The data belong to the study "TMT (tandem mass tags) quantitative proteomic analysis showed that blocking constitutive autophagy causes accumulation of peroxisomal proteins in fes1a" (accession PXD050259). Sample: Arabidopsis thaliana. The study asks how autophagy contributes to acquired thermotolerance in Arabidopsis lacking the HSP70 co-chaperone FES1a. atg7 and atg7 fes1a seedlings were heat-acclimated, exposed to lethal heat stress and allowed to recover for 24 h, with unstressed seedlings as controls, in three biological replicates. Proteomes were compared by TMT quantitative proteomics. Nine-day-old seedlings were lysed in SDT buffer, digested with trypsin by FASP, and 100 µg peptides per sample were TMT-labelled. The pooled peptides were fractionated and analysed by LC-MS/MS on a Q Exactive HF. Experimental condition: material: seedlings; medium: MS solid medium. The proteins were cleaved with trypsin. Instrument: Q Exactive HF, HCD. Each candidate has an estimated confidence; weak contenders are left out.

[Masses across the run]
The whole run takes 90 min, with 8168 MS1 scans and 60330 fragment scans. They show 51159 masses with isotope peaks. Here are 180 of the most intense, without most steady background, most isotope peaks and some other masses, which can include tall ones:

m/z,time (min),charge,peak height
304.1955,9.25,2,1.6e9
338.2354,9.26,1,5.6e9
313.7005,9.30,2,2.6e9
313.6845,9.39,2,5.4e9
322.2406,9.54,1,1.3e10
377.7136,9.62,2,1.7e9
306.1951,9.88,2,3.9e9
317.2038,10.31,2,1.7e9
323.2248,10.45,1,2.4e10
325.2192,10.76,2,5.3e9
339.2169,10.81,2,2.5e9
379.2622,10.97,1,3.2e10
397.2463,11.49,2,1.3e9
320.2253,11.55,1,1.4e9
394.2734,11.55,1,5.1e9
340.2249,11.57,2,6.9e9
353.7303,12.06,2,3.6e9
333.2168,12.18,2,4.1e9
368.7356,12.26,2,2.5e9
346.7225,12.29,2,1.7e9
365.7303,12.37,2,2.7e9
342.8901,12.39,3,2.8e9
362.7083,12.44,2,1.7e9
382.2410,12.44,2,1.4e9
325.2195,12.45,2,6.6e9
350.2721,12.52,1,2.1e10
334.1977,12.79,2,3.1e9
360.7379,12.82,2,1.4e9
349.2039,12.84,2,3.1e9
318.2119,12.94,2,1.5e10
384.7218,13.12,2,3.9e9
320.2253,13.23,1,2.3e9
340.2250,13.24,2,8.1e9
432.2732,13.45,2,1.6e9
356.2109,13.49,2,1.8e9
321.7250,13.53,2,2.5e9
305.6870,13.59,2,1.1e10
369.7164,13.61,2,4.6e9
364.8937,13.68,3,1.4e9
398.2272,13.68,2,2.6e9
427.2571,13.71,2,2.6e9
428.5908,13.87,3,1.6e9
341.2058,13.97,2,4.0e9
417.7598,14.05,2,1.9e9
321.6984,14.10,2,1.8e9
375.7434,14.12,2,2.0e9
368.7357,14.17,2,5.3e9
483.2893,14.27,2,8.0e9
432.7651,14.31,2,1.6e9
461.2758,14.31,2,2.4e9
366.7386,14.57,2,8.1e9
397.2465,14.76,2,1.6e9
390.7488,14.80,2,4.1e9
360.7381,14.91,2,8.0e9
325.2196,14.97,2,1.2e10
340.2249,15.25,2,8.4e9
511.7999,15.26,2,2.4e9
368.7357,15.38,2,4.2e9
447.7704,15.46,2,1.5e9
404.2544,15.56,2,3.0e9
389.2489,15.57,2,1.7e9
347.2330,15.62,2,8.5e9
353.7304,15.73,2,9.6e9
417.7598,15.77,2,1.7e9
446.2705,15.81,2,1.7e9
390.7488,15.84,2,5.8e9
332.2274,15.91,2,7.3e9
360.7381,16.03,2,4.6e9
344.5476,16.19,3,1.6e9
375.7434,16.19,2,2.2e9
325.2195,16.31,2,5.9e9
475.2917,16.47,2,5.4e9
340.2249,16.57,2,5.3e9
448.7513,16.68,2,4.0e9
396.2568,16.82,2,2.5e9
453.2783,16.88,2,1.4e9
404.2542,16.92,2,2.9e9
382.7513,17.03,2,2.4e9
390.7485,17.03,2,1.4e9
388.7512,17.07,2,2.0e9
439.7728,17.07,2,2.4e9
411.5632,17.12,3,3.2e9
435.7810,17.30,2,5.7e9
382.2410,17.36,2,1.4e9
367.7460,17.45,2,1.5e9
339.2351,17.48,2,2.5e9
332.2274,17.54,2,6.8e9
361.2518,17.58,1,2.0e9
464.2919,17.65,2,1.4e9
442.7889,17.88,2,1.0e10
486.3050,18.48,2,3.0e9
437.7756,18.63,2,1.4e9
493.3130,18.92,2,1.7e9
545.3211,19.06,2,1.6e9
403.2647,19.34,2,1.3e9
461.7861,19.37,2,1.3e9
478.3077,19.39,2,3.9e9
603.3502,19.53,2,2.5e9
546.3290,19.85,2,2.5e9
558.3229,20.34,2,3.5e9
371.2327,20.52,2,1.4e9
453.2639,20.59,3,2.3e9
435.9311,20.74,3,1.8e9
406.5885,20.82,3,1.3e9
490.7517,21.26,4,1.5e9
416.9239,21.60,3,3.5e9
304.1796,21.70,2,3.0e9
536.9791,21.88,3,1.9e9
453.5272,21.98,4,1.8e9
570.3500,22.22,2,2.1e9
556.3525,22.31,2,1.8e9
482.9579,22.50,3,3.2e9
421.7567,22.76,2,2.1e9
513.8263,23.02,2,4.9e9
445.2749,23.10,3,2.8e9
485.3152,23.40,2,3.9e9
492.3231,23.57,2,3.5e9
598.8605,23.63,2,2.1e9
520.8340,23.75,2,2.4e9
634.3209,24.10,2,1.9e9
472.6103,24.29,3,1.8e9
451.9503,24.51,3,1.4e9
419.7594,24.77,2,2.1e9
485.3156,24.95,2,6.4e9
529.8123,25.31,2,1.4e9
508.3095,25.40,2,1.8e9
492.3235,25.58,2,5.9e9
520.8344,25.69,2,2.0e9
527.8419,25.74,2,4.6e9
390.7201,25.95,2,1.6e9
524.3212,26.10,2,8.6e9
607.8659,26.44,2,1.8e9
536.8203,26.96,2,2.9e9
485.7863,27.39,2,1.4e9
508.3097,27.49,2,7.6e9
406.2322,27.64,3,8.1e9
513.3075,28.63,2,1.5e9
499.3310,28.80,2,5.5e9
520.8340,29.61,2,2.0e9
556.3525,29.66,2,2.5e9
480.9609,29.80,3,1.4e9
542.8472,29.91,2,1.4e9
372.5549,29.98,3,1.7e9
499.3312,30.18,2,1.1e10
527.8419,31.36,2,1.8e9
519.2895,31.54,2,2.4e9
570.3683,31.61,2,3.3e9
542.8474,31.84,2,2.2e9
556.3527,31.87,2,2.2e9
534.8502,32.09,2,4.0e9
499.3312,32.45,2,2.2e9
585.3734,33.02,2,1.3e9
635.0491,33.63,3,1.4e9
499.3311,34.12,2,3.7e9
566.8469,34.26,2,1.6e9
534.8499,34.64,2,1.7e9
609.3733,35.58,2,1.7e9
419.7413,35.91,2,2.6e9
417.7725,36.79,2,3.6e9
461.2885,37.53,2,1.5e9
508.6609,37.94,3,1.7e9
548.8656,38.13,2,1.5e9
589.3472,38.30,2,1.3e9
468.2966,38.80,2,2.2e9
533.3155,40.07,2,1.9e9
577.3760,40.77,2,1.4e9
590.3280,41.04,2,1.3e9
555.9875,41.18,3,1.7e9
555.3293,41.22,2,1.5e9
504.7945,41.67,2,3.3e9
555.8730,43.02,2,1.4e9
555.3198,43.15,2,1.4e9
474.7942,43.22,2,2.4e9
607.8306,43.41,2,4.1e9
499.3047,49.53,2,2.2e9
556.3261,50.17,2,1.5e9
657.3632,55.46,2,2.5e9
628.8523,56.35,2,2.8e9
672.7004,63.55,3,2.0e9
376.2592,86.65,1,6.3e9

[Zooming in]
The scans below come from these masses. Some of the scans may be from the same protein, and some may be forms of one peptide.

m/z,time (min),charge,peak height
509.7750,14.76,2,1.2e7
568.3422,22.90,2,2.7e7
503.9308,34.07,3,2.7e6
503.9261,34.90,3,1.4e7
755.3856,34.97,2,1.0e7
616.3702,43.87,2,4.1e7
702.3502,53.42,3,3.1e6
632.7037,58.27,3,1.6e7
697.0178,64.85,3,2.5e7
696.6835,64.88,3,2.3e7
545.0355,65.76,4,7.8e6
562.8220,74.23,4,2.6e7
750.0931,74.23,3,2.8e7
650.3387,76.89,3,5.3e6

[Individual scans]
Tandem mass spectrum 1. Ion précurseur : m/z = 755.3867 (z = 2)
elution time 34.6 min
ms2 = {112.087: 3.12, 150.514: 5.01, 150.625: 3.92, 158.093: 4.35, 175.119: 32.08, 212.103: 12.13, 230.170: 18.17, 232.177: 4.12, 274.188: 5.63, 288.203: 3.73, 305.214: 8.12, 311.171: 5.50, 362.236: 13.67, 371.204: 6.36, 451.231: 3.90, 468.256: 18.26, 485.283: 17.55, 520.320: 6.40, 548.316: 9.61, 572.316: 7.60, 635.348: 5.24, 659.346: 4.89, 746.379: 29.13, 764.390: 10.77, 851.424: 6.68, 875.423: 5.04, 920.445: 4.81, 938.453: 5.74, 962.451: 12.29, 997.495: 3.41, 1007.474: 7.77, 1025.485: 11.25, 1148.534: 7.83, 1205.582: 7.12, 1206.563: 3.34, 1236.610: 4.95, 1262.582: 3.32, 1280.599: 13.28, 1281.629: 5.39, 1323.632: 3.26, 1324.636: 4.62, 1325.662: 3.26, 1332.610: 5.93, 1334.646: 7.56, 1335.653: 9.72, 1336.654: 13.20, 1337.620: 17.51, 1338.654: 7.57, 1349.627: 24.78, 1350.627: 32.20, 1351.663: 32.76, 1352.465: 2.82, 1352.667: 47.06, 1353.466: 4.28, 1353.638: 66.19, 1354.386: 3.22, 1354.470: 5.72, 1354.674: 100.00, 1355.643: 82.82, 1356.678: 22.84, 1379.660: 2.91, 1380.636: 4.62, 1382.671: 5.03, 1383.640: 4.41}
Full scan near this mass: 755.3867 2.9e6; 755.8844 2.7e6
Peak identities:
mz,ion
175.119,y1
274.188,y2
485.283,y4
572.316,y5
659.346,y6
746.379,y7
875.423,y8
962.451,y9
1148.534,y10
362.236,b1
548.316,b2
635.348,b3
764.390,b4
851.424,b5
938.453,b6
1025.485,b7
1335.653,b10
158.093,y1-NH3
371.204,y3-NH3
468.256,y4-NH3
920.445,b6-H2O
1007.474,b7-H2O
520.320,a2
997.495,a7
311.171,int PNV
112.087,immonium R-NH3
305.214,whole tag
1336.654,b10 isotope
Putative IDs:
1) [TMTpro]-GWSESSSPNVR (0.99)

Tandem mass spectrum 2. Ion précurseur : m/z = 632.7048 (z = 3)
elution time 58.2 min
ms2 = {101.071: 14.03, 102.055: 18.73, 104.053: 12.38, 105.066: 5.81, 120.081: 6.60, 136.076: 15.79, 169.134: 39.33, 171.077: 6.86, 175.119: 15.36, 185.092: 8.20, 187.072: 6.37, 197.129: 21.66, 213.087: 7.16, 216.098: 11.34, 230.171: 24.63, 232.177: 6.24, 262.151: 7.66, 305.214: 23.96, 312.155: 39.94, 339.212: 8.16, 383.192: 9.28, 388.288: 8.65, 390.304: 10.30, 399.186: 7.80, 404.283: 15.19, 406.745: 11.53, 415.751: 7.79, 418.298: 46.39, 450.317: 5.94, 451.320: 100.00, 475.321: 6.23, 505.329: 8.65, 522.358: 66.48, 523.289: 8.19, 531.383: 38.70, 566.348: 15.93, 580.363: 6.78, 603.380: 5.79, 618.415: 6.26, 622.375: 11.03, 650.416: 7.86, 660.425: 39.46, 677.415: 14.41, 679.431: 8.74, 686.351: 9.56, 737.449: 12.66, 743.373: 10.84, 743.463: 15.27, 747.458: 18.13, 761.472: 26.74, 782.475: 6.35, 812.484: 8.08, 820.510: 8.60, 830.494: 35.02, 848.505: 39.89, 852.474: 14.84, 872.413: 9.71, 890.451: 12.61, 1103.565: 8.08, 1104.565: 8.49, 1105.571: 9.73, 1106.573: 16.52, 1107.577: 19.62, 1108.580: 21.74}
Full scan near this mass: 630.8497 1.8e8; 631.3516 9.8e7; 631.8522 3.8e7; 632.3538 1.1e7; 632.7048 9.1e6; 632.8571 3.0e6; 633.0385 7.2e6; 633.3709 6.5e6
Peak identities:
mz,ion
451.320,y1
522.358,y2
650.416,y3
737.449,y4
852.474,y5
418.298,b1
531.383,b2
660.425,b3
761.472,b4
848.505,b5
505.329,y2-NH3
743.463,b4-H2O
830.494,b5-H2O
390.304,a1
820.510,a5
169.134,int PV-CO
185.092,int SP
197.129,int PV
216.098,int SQ
312.155,int PVD
399.186,int SPVD
101.071,immonium Q
102.055,immonium E
305.214,whole tag
Putative IDs:
1) [TMTpro]-LLETSPVDSQAK[TMTpro] (0.99)

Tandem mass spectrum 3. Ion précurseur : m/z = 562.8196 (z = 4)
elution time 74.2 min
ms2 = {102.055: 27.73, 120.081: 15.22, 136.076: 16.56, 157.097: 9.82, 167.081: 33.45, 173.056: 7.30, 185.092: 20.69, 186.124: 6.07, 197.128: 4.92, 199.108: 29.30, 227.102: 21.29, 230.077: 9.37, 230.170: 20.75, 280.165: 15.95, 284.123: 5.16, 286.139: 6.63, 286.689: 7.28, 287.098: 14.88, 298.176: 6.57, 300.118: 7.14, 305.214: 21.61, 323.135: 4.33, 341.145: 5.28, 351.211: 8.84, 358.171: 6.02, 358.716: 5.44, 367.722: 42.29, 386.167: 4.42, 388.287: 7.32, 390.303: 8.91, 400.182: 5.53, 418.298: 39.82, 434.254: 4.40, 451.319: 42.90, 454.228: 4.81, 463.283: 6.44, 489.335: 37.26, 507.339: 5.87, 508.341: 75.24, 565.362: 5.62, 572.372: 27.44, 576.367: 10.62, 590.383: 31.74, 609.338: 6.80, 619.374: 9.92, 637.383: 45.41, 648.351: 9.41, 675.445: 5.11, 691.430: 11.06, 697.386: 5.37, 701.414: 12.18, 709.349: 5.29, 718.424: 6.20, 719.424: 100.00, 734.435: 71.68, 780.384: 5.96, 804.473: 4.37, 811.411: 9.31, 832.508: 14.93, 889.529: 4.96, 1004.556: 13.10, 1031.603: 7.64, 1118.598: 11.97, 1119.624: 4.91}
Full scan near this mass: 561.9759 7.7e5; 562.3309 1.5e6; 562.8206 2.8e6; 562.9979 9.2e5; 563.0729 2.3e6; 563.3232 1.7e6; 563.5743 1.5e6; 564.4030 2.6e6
Peak identities:
mz,ion
451.319,y1
508.341,y2
637.383,y3
734.435,y4
367.722,y4 2+
1031.603,y7
418.298,b1
489.335,b2
590.383,b3
719.424,b4
832.508,b5
889.529,b6
1004.556,b7
1118.598,b8
619.374,y3-H2O
358.716,y4-H2O 2+
572.372,b3-H2O
701.414,b4-H2O
390.303,a1
691.430,a4
157.097,int PS-CO
167.081,int PS-H2O
173.056,int GD
185.092,int PS
197.128,int VP
199.108,int PE-CO
227.102,int PE
230.077,int DN
280.165,int PSL-H2O
284.123,int PEG
286.139,int LGD
287.098,int GDN
298.176,int PSL
386.167,int GDNV
400.182,int LGDN
102.055,immonium E
305.214,whole tag
Putative IDs:
1) [TMTpro]-LATELGDNVPSLPEGK[TMTpro] (0.90)

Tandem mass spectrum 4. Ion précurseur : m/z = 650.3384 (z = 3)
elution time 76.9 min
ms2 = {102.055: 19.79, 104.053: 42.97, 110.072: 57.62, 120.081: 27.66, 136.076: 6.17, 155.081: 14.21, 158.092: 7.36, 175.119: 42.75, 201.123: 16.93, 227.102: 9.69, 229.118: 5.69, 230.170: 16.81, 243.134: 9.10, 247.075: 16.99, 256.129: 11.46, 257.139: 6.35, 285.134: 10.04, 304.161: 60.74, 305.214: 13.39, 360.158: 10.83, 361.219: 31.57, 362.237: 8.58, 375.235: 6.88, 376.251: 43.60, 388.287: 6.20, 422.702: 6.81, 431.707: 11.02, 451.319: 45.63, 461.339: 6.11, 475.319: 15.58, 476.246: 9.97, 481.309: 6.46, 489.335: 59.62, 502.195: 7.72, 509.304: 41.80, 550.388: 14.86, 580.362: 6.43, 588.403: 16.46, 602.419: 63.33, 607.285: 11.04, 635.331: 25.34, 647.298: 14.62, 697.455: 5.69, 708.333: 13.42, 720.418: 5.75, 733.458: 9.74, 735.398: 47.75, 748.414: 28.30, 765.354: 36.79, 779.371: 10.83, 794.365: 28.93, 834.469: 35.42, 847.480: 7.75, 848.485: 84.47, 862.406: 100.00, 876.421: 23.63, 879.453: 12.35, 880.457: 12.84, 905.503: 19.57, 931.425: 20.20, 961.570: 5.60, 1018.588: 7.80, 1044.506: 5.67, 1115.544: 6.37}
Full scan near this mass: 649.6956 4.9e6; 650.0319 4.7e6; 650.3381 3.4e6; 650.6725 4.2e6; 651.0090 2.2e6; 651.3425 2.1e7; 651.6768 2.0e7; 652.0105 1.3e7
Peak identities:
mz,ion
175.119,y1
304.161,y2
647.298,y5
794.365,y6
931.425,y7
1044.506,y8
1115.544,y9
362.237,b1
509.304,b2
735.398,b4
834.469,b5
905.503,b6
1018.588,b7
158.092,y1-NH3
481.309,a2
102.055,immonium E
110.072,immonium H
120.081,immonium F
305.214,whole tag
Putative IDs:
1) [TMTpro]-GFPEVALHFVEDER (0.99)
Looks chimeric with: [TMTpro]-ESNLMLEEFVK[TMTpro], 3+, precursor 649.70. Ions: y1 451.319, y2 550.388, b3 635.331, y3 697.455, b4 748.414, b5 879.453

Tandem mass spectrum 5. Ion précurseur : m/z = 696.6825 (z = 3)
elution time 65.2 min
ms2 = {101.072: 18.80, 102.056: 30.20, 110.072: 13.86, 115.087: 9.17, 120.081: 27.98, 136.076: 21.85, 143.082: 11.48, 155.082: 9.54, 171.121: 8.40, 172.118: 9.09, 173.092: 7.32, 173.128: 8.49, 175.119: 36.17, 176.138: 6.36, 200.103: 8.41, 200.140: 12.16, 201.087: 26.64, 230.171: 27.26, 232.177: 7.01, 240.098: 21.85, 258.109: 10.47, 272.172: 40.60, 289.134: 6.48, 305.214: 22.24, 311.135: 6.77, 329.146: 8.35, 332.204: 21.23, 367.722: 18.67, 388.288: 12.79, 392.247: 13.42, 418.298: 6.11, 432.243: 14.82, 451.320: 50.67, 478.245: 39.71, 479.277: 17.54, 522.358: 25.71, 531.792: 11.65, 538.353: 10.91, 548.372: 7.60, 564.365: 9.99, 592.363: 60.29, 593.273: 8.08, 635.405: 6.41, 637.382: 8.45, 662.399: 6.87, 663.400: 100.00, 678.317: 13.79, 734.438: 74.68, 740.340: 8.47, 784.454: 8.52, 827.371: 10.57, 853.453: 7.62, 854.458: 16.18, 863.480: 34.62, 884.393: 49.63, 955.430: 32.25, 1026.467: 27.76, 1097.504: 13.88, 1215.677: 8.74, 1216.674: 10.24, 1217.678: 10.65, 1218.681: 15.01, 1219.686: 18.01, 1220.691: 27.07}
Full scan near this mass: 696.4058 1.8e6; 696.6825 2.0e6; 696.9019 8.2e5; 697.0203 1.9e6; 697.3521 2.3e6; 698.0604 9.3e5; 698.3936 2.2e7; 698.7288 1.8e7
Peak identities:
mz,ion
175.119,y1
478.245,y4
593.273,y5
740.340,y6
827.371,y7
884.393,y8
955.430,y9
1026.467,y10
1097.504,y11
392.247,b1
479.277,b2
592.363,b3
663.400,b4
734.438,b5
863.480,b6
289.134,y2-NH3
564.365,a3
635.405,a4
115.087,int AA-CO
143.082,int AA
155.082,int TA-H2O
173.092,int TA
200.103,int QA
201.087,int AE
240.098,int EQ-H2O
258.109,int EQ
311.135,int AEQ-H2O
329.146,int AEQ
101.072,immonium Q
102.056,immonium E
120.081,immonium F
305.214,whole tag
Putative IDs:
1) [TMTpro]-SSLAAEQAAAGSFDTAMR (0.99)

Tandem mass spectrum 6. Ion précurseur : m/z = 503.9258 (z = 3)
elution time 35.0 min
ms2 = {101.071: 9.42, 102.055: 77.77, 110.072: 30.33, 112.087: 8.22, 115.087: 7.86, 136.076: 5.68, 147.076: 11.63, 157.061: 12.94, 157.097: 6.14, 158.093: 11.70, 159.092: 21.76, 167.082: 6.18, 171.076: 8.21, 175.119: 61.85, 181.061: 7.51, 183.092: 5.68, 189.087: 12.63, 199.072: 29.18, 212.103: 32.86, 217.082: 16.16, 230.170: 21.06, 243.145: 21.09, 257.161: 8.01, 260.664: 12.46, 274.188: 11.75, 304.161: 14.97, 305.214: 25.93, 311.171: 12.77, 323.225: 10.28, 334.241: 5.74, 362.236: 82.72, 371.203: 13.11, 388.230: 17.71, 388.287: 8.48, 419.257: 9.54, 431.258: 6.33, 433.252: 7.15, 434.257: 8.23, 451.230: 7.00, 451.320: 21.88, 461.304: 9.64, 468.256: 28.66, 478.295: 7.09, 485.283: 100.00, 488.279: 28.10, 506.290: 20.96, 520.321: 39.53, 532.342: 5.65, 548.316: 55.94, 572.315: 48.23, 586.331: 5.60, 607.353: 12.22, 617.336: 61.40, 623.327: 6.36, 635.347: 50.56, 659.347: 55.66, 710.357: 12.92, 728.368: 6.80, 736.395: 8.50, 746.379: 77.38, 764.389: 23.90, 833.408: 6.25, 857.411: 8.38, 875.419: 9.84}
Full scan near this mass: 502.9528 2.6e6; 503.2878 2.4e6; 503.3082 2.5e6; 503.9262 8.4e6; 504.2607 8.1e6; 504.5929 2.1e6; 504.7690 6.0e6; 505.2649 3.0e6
The same neutral mass as scan 1, at another charge and at about the same time. The peaks in common include that scan's b4, y1, y2, y4, y5, y6, y7 and y8.
Peak identities:
mz,ion
175.119,y1
274.188,y2
388.230,y3
485.283,y4
243.145,y4 2+
572.315,y5
659.347,y6
746.379,y7
875.419,y8
362.236,b1
548.316,b2
635.347,b3
764.389,b4
158.093,y1-NH3
257.161,y2-NH3
371.203,y3-NH3
468.256,y4-NH3
728.368,y7-H2O
857.411,y8-H2O
617.336,b3-H2O
833.408,b5-H2O
334.241,a1
520.321,a2
607.353,a3
736.395,a4
189.087,int SE-CO
199.072,int SE-H2O
212.103,int PN
217.082,int SE
311.171,int PNV
102.055,immonium E
112.087,immonium R-NH3
159.092,immonium W
305.214,whole tag
Putative IDs:
1) [TMTpro]-GWSESSSPNVR (0.99)

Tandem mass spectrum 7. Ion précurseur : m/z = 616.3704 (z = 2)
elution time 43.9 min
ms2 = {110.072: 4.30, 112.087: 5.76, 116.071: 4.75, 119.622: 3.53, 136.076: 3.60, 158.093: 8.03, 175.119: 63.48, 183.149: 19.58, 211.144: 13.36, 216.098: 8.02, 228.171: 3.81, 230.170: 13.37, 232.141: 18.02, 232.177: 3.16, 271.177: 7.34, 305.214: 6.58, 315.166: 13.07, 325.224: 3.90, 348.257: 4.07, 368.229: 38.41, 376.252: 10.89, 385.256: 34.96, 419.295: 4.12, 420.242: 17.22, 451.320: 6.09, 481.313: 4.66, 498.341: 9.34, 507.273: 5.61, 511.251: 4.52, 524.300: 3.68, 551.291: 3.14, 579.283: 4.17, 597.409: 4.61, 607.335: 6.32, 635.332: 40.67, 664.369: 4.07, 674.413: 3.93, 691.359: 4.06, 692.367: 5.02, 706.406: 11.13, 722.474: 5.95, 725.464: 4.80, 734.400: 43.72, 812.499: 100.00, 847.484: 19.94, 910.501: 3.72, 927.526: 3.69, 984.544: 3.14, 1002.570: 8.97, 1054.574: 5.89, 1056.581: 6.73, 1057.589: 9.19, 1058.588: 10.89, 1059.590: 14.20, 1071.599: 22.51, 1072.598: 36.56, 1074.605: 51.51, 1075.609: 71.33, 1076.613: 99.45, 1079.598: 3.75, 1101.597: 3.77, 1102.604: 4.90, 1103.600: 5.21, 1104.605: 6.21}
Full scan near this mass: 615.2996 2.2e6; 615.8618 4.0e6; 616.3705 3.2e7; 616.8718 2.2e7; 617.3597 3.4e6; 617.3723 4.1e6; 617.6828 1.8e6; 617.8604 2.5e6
Peak identities:
mz,ion
175.119,y1
385.256,y3
498.341,y4
597.409,y5
725.464,y6
812.499,y7
420.242,b1
507.273,b2
635.332,b3
734.400,b4
847.484,b5
158.093,y1-NH3
271.177,y2-NH3
368.229,y3-NH3
481.313,y4-NH3
607.335,a3
706.406,a4
183.149,int IP-CO
211.144,int IP
216.098,int SQ
315.166,int SQV
112.087,immonium R-NH3
305.214,whole tag
Putative IDs:
1) [TMTpro]-DSQVIPIR (0.99)

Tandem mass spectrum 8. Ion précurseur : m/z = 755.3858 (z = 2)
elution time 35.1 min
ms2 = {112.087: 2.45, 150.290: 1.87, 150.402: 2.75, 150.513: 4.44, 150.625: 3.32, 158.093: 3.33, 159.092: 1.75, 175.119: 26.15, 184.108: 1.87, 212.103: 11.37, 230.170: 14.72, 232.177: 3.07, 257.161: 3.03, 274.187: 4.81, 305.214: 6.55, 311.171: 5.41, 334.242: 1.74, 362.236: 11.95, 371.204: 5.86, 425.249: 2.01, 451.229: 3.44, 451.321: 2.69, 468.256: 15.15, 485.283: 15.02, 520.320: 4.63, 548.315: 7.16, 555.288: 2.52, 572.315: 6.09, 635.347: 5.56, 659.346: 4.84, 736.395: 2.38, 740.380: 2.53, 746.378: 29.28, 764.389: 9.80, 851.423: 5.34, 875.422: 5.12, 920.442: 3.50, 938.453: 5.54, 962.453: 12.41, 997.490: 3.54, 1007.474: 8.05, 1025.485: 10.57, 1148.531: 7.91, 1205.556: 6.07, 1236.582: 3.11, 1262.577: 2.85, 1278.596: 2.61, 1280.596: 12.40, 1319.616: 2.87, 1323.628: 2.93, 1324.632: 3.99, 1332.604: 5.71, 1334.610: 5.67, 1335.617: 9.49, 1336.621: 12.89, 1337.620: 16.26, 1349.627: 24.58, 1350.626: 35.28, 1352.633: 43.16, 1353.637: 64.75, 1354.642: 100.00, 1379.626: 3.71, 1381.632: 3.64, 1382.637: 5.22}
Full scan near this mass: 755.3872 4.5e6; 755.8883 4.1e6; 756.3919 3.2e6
The same neutral mass as scan 6, in a different charge state and at about the same time. Shared peaks include that scan's b4, y1, y2, y4, y5, y6, y7 and y8.
Peak identities:
mz,ion
175.119,y1
274.187,y2
485.283,y4
572.315,y5
659.346,y6
746.378,y7
875.422,y8
962.453,y9
1148.531,y10
362.236,b1
548.315,b2
635.347,b3
764.389,b4
851.423,b5
938.453,b6
1025.485,b7
1236.582,b9
158.093,y1-NH3
257.161,y2-NH3
371.204,y3-NH3
468.256,y4-NH3
555.288,y5-NH3
920.442,b6-H2O
1007.474,b7-H2O
334.242,a1
520.320,a2
736.395,a4
997.490,a7
311.171,int PNV
112.087,immonium R-NH3
159.092,immonium W
305.214,whole tag
Putative IDs:
1) [TMTpro]-GWSESSSPNVR (0.99)

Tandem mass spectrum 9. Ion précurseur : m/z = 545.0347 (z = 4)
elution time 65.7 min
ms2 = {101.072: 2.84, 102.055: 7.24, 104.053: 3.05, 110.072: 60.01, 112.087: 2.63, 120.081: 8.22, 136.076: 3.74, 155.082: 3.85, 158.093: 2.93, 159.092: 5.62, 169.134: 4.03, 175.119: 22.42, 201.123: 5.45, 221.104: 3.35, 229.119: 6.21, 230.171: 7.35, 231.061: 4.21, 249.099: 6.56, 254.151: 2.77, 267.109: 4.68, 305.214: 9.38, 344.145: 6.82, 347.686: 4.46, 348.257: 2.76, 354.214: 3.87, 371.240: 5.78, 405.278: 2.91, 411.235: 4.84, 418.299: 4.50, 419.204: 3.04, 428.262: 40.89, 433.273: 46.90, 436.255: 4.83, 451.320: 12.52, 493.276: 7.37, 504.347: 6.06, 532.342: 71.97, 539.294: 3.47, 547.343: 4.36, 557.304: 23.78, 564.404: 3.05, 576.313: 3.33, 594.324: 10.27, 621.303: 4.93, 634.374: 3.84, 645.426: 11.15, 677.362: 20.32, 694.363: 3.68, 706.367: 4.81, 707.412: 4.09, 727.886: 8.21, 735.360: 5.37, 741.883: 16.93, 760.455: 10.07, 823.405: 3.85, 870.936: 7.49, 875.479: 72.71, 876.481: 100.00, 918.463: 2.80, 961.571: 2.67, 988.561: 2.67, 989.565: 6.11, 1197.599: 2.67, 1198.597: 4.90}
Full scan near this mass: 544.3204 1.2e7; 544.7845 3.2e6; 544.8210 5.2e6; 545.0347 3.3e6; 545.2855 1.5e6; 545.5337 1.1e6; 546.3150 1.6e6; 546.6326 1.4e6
Peak identities:
mz,ion
175.119,y1
371.240,y3
428.262,y4
557.304,y5
694.363,y6
347.686,y6 2+
823.405,y7
621.303,y10 2+
735.360,y12 2+
870.936,y15 2+
436.255,b1
493.276,b2
594.324,b3
707.412,b4
677.362,b9 2+
741.883,b10 2+
158.093,y1-NH3
354.214,y3-NH3
411.235,y4-NH3
539.294,y5-H2O
576.313,b3-H2O
254.151,int GPV
419.204,int DRF
102.055,immonium E
104.053,immonium M
110.072,immonium H
112.087,immonium R-NH3
120.081,immonium F
305.214,whole tag
Putative IDs:
1) [TMTpro]-MGTLIDRFDEHEGPVR picked at isotope +1 (0.99)

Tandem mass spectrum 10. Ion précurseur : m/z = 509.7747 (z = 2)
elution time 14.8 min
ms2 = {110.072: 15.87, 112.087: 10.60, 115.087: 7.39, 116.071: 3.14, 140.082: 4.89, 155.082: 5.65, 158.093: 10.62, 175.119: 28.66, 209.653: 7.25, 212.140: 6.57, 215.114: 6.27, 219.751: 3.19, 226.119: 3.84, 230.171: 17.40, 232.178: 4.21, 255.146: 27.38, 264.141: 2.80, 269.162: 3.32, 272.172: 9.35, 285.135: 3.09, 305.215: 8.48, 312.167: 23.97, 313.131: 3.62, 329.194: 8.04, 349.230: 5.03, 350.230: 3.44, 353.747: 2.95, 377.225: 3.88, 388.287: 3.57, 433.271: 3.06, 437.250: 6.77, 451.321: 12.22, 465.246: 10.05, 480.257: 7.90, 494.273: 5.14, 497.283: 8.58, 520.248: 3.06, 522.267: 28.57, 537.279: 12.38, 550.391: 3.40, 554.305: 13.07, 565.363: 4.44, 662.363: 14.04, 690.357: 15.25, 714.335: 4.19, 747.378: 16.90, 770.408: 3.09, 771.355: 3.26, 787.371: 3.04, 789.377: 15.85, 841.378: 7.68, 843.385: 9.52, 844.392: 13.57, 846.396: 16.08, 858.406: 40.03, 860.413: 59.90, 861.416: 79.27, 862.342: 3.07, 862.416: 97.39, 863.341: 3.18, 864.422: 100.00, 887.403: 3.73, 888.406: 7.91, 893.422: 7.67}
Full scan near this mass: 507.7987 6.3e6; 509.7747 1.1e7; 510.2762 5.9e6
Peak identities:
mz,ion
175.119,y1
272.172,y2
329.194,y3
497.283,y5
554.305,y6
465.246,b1
522.267,b2
690.357,b4
747.378,b5
158.093,y1-NH3
255.146,y2-NH3
312.167,y3-NH3
480.257,y5-NH3
537.279,y6-NH3
437.250,a1
494.273,a2
662.363,a4
226.119,int GPA
112.087,immonium R-NH3
305.215,whole tag
Putative IDs:
1) [TMTpro]-C[Carbamidomethyl]GPAGPR (0.98)

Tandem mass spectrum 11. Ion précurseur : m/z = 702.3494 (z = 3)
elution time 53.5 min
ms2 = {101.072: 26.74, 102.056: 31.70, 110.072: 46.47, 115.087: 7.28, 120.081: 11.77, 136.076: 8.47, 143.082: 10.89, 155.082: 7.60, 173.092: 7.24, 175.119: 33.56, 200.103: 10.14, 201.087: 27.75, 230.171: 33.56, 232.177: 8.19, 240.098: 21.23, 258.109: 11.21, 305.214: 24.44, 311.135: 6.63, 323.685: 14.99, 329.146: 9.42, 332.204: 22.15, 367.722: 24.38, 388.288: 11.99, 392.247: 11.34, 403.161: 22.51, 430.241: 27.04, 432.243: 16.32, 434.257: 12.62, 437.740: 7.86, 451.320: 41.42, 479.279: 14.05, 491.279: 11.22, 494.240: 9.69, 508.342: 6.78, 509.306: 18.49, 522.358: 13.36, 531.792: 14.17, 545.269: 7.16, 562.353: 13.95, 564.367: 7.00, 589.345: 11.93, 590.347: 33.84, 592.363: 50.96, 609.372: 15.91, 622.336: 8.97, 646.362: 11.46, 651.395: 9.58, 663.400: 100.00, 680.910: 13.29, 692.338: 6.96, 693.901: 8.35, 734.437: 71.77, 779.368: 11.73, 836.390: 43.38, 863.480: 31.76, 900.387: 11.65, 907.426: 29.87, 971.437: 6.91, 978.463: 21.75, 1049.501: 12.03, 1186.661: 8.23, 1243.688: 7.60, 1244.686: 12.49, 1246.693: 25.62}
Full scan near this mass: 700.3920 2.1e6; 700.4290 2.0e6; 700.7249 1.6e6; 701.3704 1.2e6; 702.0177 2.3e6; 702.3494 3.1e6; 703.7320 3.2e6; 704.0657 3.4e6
Peak identities:
mz,ion
175.119,y1
494.240,y4
900.387,y8
392.247,b1
479.279,b2
592.363,b3
663.400,b4
734.437,b5
863.480,b6
430.241,y4-CH4SO
545.269,y5-CH4SO
692.338,y6-CH4SO
779.368,y7-CH4SO
836.390,y8-CH4SO
907.426,y9-CH4SO
978.463,y10-CH4SO
1049.501,y11-CH4SO
564.367,a3
200.103,int AAG
311.135,int AEQ-H2O
329.146,int AEQ
101.072,immonium Q
102.056,immonium E
120.081,immonium F
305.214,whole tag
Putative IDs:
1) [TMTpro]-SSLAAEQAAAGSFDTAM[Oxidation]R picked at isotope +1 (0.99)

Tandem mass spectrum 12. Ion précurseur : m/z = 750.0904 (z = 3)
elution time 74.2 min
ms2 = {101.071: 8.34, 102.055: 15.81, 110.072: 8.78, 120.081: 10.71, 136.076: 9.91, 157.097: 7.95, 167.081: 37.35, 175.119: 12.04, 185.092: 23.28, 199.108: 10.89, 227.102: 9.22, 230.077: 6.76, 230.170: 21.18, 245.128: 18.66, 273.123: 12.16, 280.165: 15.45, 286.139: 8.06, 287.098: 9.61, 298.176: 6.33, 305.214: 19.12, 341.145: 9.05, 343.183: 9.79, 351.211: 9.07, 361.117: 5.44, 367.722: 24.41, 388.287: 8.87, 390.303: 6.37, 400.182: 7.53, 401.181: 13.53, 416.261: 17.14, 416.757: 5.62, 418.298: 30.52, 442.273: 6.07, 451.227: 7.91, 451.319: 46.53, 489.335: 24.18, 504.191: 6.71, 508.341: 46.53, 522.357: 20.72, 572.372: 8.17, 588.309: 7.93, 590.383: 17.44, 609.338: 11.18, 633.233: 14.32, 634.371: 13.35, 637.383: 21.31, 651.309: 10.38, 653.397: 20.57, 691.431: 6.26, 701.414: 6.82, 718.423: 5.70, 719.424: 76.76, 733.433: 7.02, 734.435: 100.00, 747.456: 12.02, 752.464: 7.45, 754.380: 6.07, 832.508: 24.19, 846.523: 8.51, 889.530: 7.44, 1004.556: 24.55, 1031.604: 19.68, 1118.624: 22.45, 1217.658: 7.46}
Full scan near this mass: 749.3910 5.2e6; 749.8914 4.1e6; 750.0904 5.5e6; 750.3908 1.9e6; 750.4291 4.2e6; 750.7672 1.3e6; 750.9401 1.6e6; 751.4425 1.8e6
The same neutral mass as scan 3, at another charge and at about the same time. Shared peaks include scan 3's b6, b7, y1, y2, y3, y4, y4 2+ and y7.
Peak identities:
mz,ion
451.319,y1
508.341,y2
637.383,y3
734.435,y4
367.722,y4 2+
1031.604,y7
418.298,b1
489.335,b2
590.383,b3
719.424,b4
832.508,b5
889.530,b6
1004.556,b7
1217.658,b9
572.372,b3-H2O
701.414,b4-H2O
390.303,a1
691.431,a4
157.097,int PS-CO
167.081,int PS-H2O
185.092,int PS
199.108,int PE-CO
227.102,int PE
230.077,int DN
280.165,int PSL-H2O
286.139,int LGD
287.098,int GDN
298.176,int PSL
400.182,int LGDN
102.055,immonium E
305.214,whole tag
Putative IDs:
1) [TMTpro]-LATELGDNVPSLPEGK[TMTpro] (0.90)
Looks chimeric with: [TMTpro]-EVTIVNTGTVLQVGDGIAR, 3+, precursor 749.43. Ions: y1 175.119, y4 416.261, y6 588.309, b3 634.371, b4 747.456, b5 846.523

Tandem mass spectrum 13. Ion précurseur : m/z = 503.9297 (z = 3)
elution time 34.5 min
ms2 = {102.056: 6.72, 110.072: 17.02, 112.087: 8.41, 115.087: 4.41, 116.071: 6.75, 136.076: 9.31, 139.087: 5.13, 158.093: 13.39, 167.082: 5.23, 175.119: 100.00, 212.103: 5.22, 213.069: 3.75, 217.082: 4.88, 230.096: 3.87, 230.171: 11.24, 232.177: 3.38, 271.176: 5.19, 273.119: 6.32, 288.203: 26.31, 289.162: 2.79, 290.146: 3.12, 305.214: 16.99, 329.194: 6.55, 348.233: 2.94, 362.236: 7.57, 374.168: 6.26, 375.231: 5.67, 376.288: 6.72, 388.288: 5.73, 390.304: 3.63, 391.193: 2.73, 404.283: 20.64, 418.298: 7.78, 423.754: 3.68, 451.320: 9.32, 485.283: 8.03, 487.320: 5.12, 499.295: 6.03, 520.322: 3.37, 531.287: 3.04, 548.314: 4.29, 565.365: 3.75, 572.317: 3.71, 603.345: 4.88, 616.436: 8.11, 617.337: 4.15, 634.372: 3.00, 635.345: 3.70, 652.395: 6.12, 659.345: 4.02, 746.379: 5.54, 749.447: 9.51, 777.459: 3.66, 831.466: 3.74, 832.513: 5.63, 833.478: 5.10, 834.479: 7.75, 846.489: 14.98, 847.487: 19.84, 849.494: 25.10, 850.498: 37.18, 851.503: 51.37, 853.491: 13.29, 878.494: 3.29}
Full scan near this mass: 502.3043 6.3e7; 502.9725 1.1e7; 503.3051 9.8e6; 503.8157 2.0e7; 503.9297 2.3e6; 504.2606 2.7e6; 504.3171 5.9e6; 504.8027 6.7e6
Same neutral mass as scan 1, at another charge and at about the same time. The peaks in common include scan 1's b1, b2, b3, y1, y4, y5, y6 and y7.
Peak identities:
mz,ion
175.119,y1
485.283,y4
572.317,y5
659.345,y6
746.379,y7
362.236,b1
548.314,b2
635.345,b3
158.093,y1-NH3
617.337,b3-H2O
520.322,a2
102.056,immonium E
112.087,immonium R-NH3
305.214,whole tag
Putative IDs:
1) [TMTpro]-GWSESSSPNVR (0.90)

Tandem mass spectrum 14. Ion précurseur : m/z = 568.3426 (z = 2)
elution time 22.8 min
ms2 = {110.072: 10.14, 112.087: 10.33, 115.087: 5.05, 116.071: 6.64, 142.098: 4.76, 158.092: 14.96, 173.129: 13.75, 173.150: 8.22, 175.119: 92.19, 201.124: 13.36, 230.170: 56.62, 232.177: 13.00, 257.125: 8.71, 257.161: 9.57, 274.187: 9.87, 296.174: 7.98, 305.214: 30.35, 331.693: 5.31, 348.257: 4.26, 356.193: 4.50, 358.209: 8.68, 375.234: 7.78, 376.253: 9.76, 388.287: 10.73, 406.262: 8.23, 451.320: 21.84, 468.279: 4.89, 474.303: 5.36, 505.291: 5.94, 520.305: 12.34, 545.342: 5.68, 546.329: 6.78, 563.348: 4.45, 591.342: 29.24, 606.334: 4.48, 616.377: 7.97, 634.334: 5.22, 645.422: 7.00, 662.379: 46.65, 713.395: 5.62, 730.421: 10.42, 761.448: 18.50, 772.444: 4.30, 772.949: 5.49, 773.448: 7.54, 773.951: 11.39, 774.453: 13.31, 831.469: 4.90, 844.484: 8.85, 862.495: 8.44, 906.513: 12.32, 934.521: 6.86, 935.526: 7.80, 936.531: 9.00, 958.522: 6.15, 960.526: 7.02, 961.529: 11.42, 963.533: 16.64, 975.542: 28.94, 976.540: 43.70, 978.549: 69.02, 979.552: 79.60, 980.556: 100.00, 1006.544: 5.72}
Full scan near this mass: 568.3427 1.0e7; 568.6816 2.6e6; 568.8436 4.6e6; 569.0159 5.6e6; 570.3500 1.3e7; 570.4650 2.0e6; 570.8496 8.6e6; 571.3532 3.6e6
Peak identities:
mz,ion
175.119,y1
274.187,y2
375.234,y3
474.303,y4
545.342,y5
616.377,y6
730.421,y7
406.262,b1
520.305,b2
591.342,b3
662.379,b4
761.448,b5
862.495,b6
158.092,y1-NH3
257.161,y2-NH3
358.209,y3-NH3
713.395,y7-NH3
844.484,b6-H2O
563.348,a3
257.125,int NAA
356.193,int NAAV
112.087,immonium R-NH3
305.214,whole tag
Putative IDs:
1) [TMTpro]-TNAAVTVR (0.99)

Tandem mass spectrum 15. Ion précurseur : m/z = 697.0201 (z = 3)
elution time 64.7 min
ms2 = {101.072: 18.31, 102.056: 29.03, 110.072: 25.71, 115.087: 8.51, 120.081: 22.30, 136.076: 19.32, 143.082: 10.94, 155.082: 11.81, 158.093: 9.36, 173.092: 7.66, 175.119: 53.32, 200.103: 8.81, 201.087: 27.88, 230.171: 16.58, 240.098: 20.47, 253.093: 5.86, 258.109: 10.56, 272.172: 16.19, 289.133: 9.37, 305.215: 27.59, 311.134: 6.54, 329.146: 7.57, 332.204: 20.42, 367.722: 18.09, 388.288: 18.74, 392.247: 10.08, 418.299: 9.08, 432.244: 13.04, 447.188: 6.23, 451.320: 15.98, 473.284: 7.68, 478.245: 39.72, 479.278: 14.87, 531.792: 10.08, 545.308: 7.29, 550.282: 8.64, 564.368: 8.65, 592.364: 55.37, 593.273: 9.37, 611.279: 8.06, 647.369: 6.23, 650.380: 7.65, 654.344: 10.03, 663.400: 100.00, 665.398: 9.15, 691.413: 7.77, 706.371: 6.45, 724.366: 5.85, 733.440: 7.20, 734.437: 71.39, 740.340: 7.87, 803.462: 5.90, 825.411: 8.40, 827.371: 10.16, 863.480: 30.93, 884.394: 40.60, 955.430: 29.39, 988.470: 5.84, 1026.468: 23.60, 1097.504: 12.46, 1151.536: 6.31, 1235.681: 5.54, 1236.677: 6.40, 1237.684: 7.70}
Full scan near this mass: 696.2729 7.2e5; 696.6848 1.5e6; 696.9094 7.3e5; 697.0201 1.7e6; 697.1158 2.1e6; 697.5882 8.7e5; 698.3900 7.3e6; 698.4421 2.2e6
Peak identities:
mz,ion
175.119,y1
478.245,y4
593.273,y5
740.340,y6
827.371,y7
884.394,y8
955.430,y9
1026.468,y10
1097.504,y11
392.247,b1
479.278,b2
592.364,b3
663.400,b4
734.437,b5
863.480,b6
158.093,y1-NH3
289.133,y2-NH3
564.368,a3
115.087,int AA-CO
143.082,int AA
155.082,int TA-H2O
173.092,int TA
200.103,int QA
201.087,int AE
240.098,int EQ-H2O
258.109,int EQ
311.134,int AEQ-H2O
329.146,int AEQ
101.072,immonium Q
102.056,immonium E
120.081,immonium F
305.215,whole tag
Putative IDs:
1) [TMTpro]-SSLAAEQAAAGSFDTAMR picked at isotope +1 (0.99)

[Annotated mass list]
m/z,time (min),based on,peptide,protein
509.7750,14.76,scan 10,[TMTpro]-C[Carbamidomethyl]GPAGPR,HEL
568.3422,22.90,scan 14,[TMTpro]-TNAAVTVR,HEL
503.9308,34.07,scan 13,[TMTpro]-GWSESSSPNVR,At1g62020 (or a close relative)
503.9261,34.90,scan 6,[TMTpro]-GWSESSSPNVR,At1g62020 (or a close relative)
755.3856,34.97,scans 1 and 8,[TMTpro]-GWSESSSPNVR,At1g62020 (or a close relative)
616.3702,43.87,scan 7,[TMTpro]-DSQVIPIR,At1g62020 (or a close relative)
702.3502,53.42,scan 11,[TMTpro]-SSLAAEQAAAGSFDTAM[Oxidation]R picked at isotope +1,At1g62020 (or a close relative)
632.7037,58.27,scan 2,[TMTpro]-LLETSPVDSQAK[TMTpro],At1g62020
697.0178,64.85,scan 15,[TMTpro]-SSLAAEQAAAGSFDTAMR picked at isotope +1,At1g62020 (or a close relative)
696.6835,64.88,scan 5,[TMTpro]-SSLAAEQAAAGSFDTAMR,At1g62020 (or a close relative)
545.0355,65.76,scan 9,[TMTpro]-MGTLIDRFDEHEGPVR picked at isotope +1,At1g62020 (or a close relative)
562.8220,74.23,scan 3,[TMTpro]-LATELGDNVPSLPEGK[TMTpro],At1g62020
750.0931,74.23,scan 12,[TMTpro]-LATELGDNVPSLPEGK[TMTpro],At1g62020
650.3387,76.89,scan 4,[TMTpro]-GFPEVALHFVEDER,At1g62020 (or a close relative)

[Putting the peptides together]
- Scans 1, 2, 3, 4, 5, 6, 7, 8, 9, 11, 12, 13 and 15: 7 peptides of Coatomer subunit alpha-1 (At1g62020, Q94A40). These scans cover residues 40-55, 350-357, 635-648, 776-791, 918-935, 980-990 and 1120-1131 of its 1216 residues. 5 of the peptides could also come from a close relative.
- Scans 10 and 14: 2 peptides of Hevein-like preproprotein (HEL, P43082). These scans cover residues 121-127 and 143-150 of its 212 residues.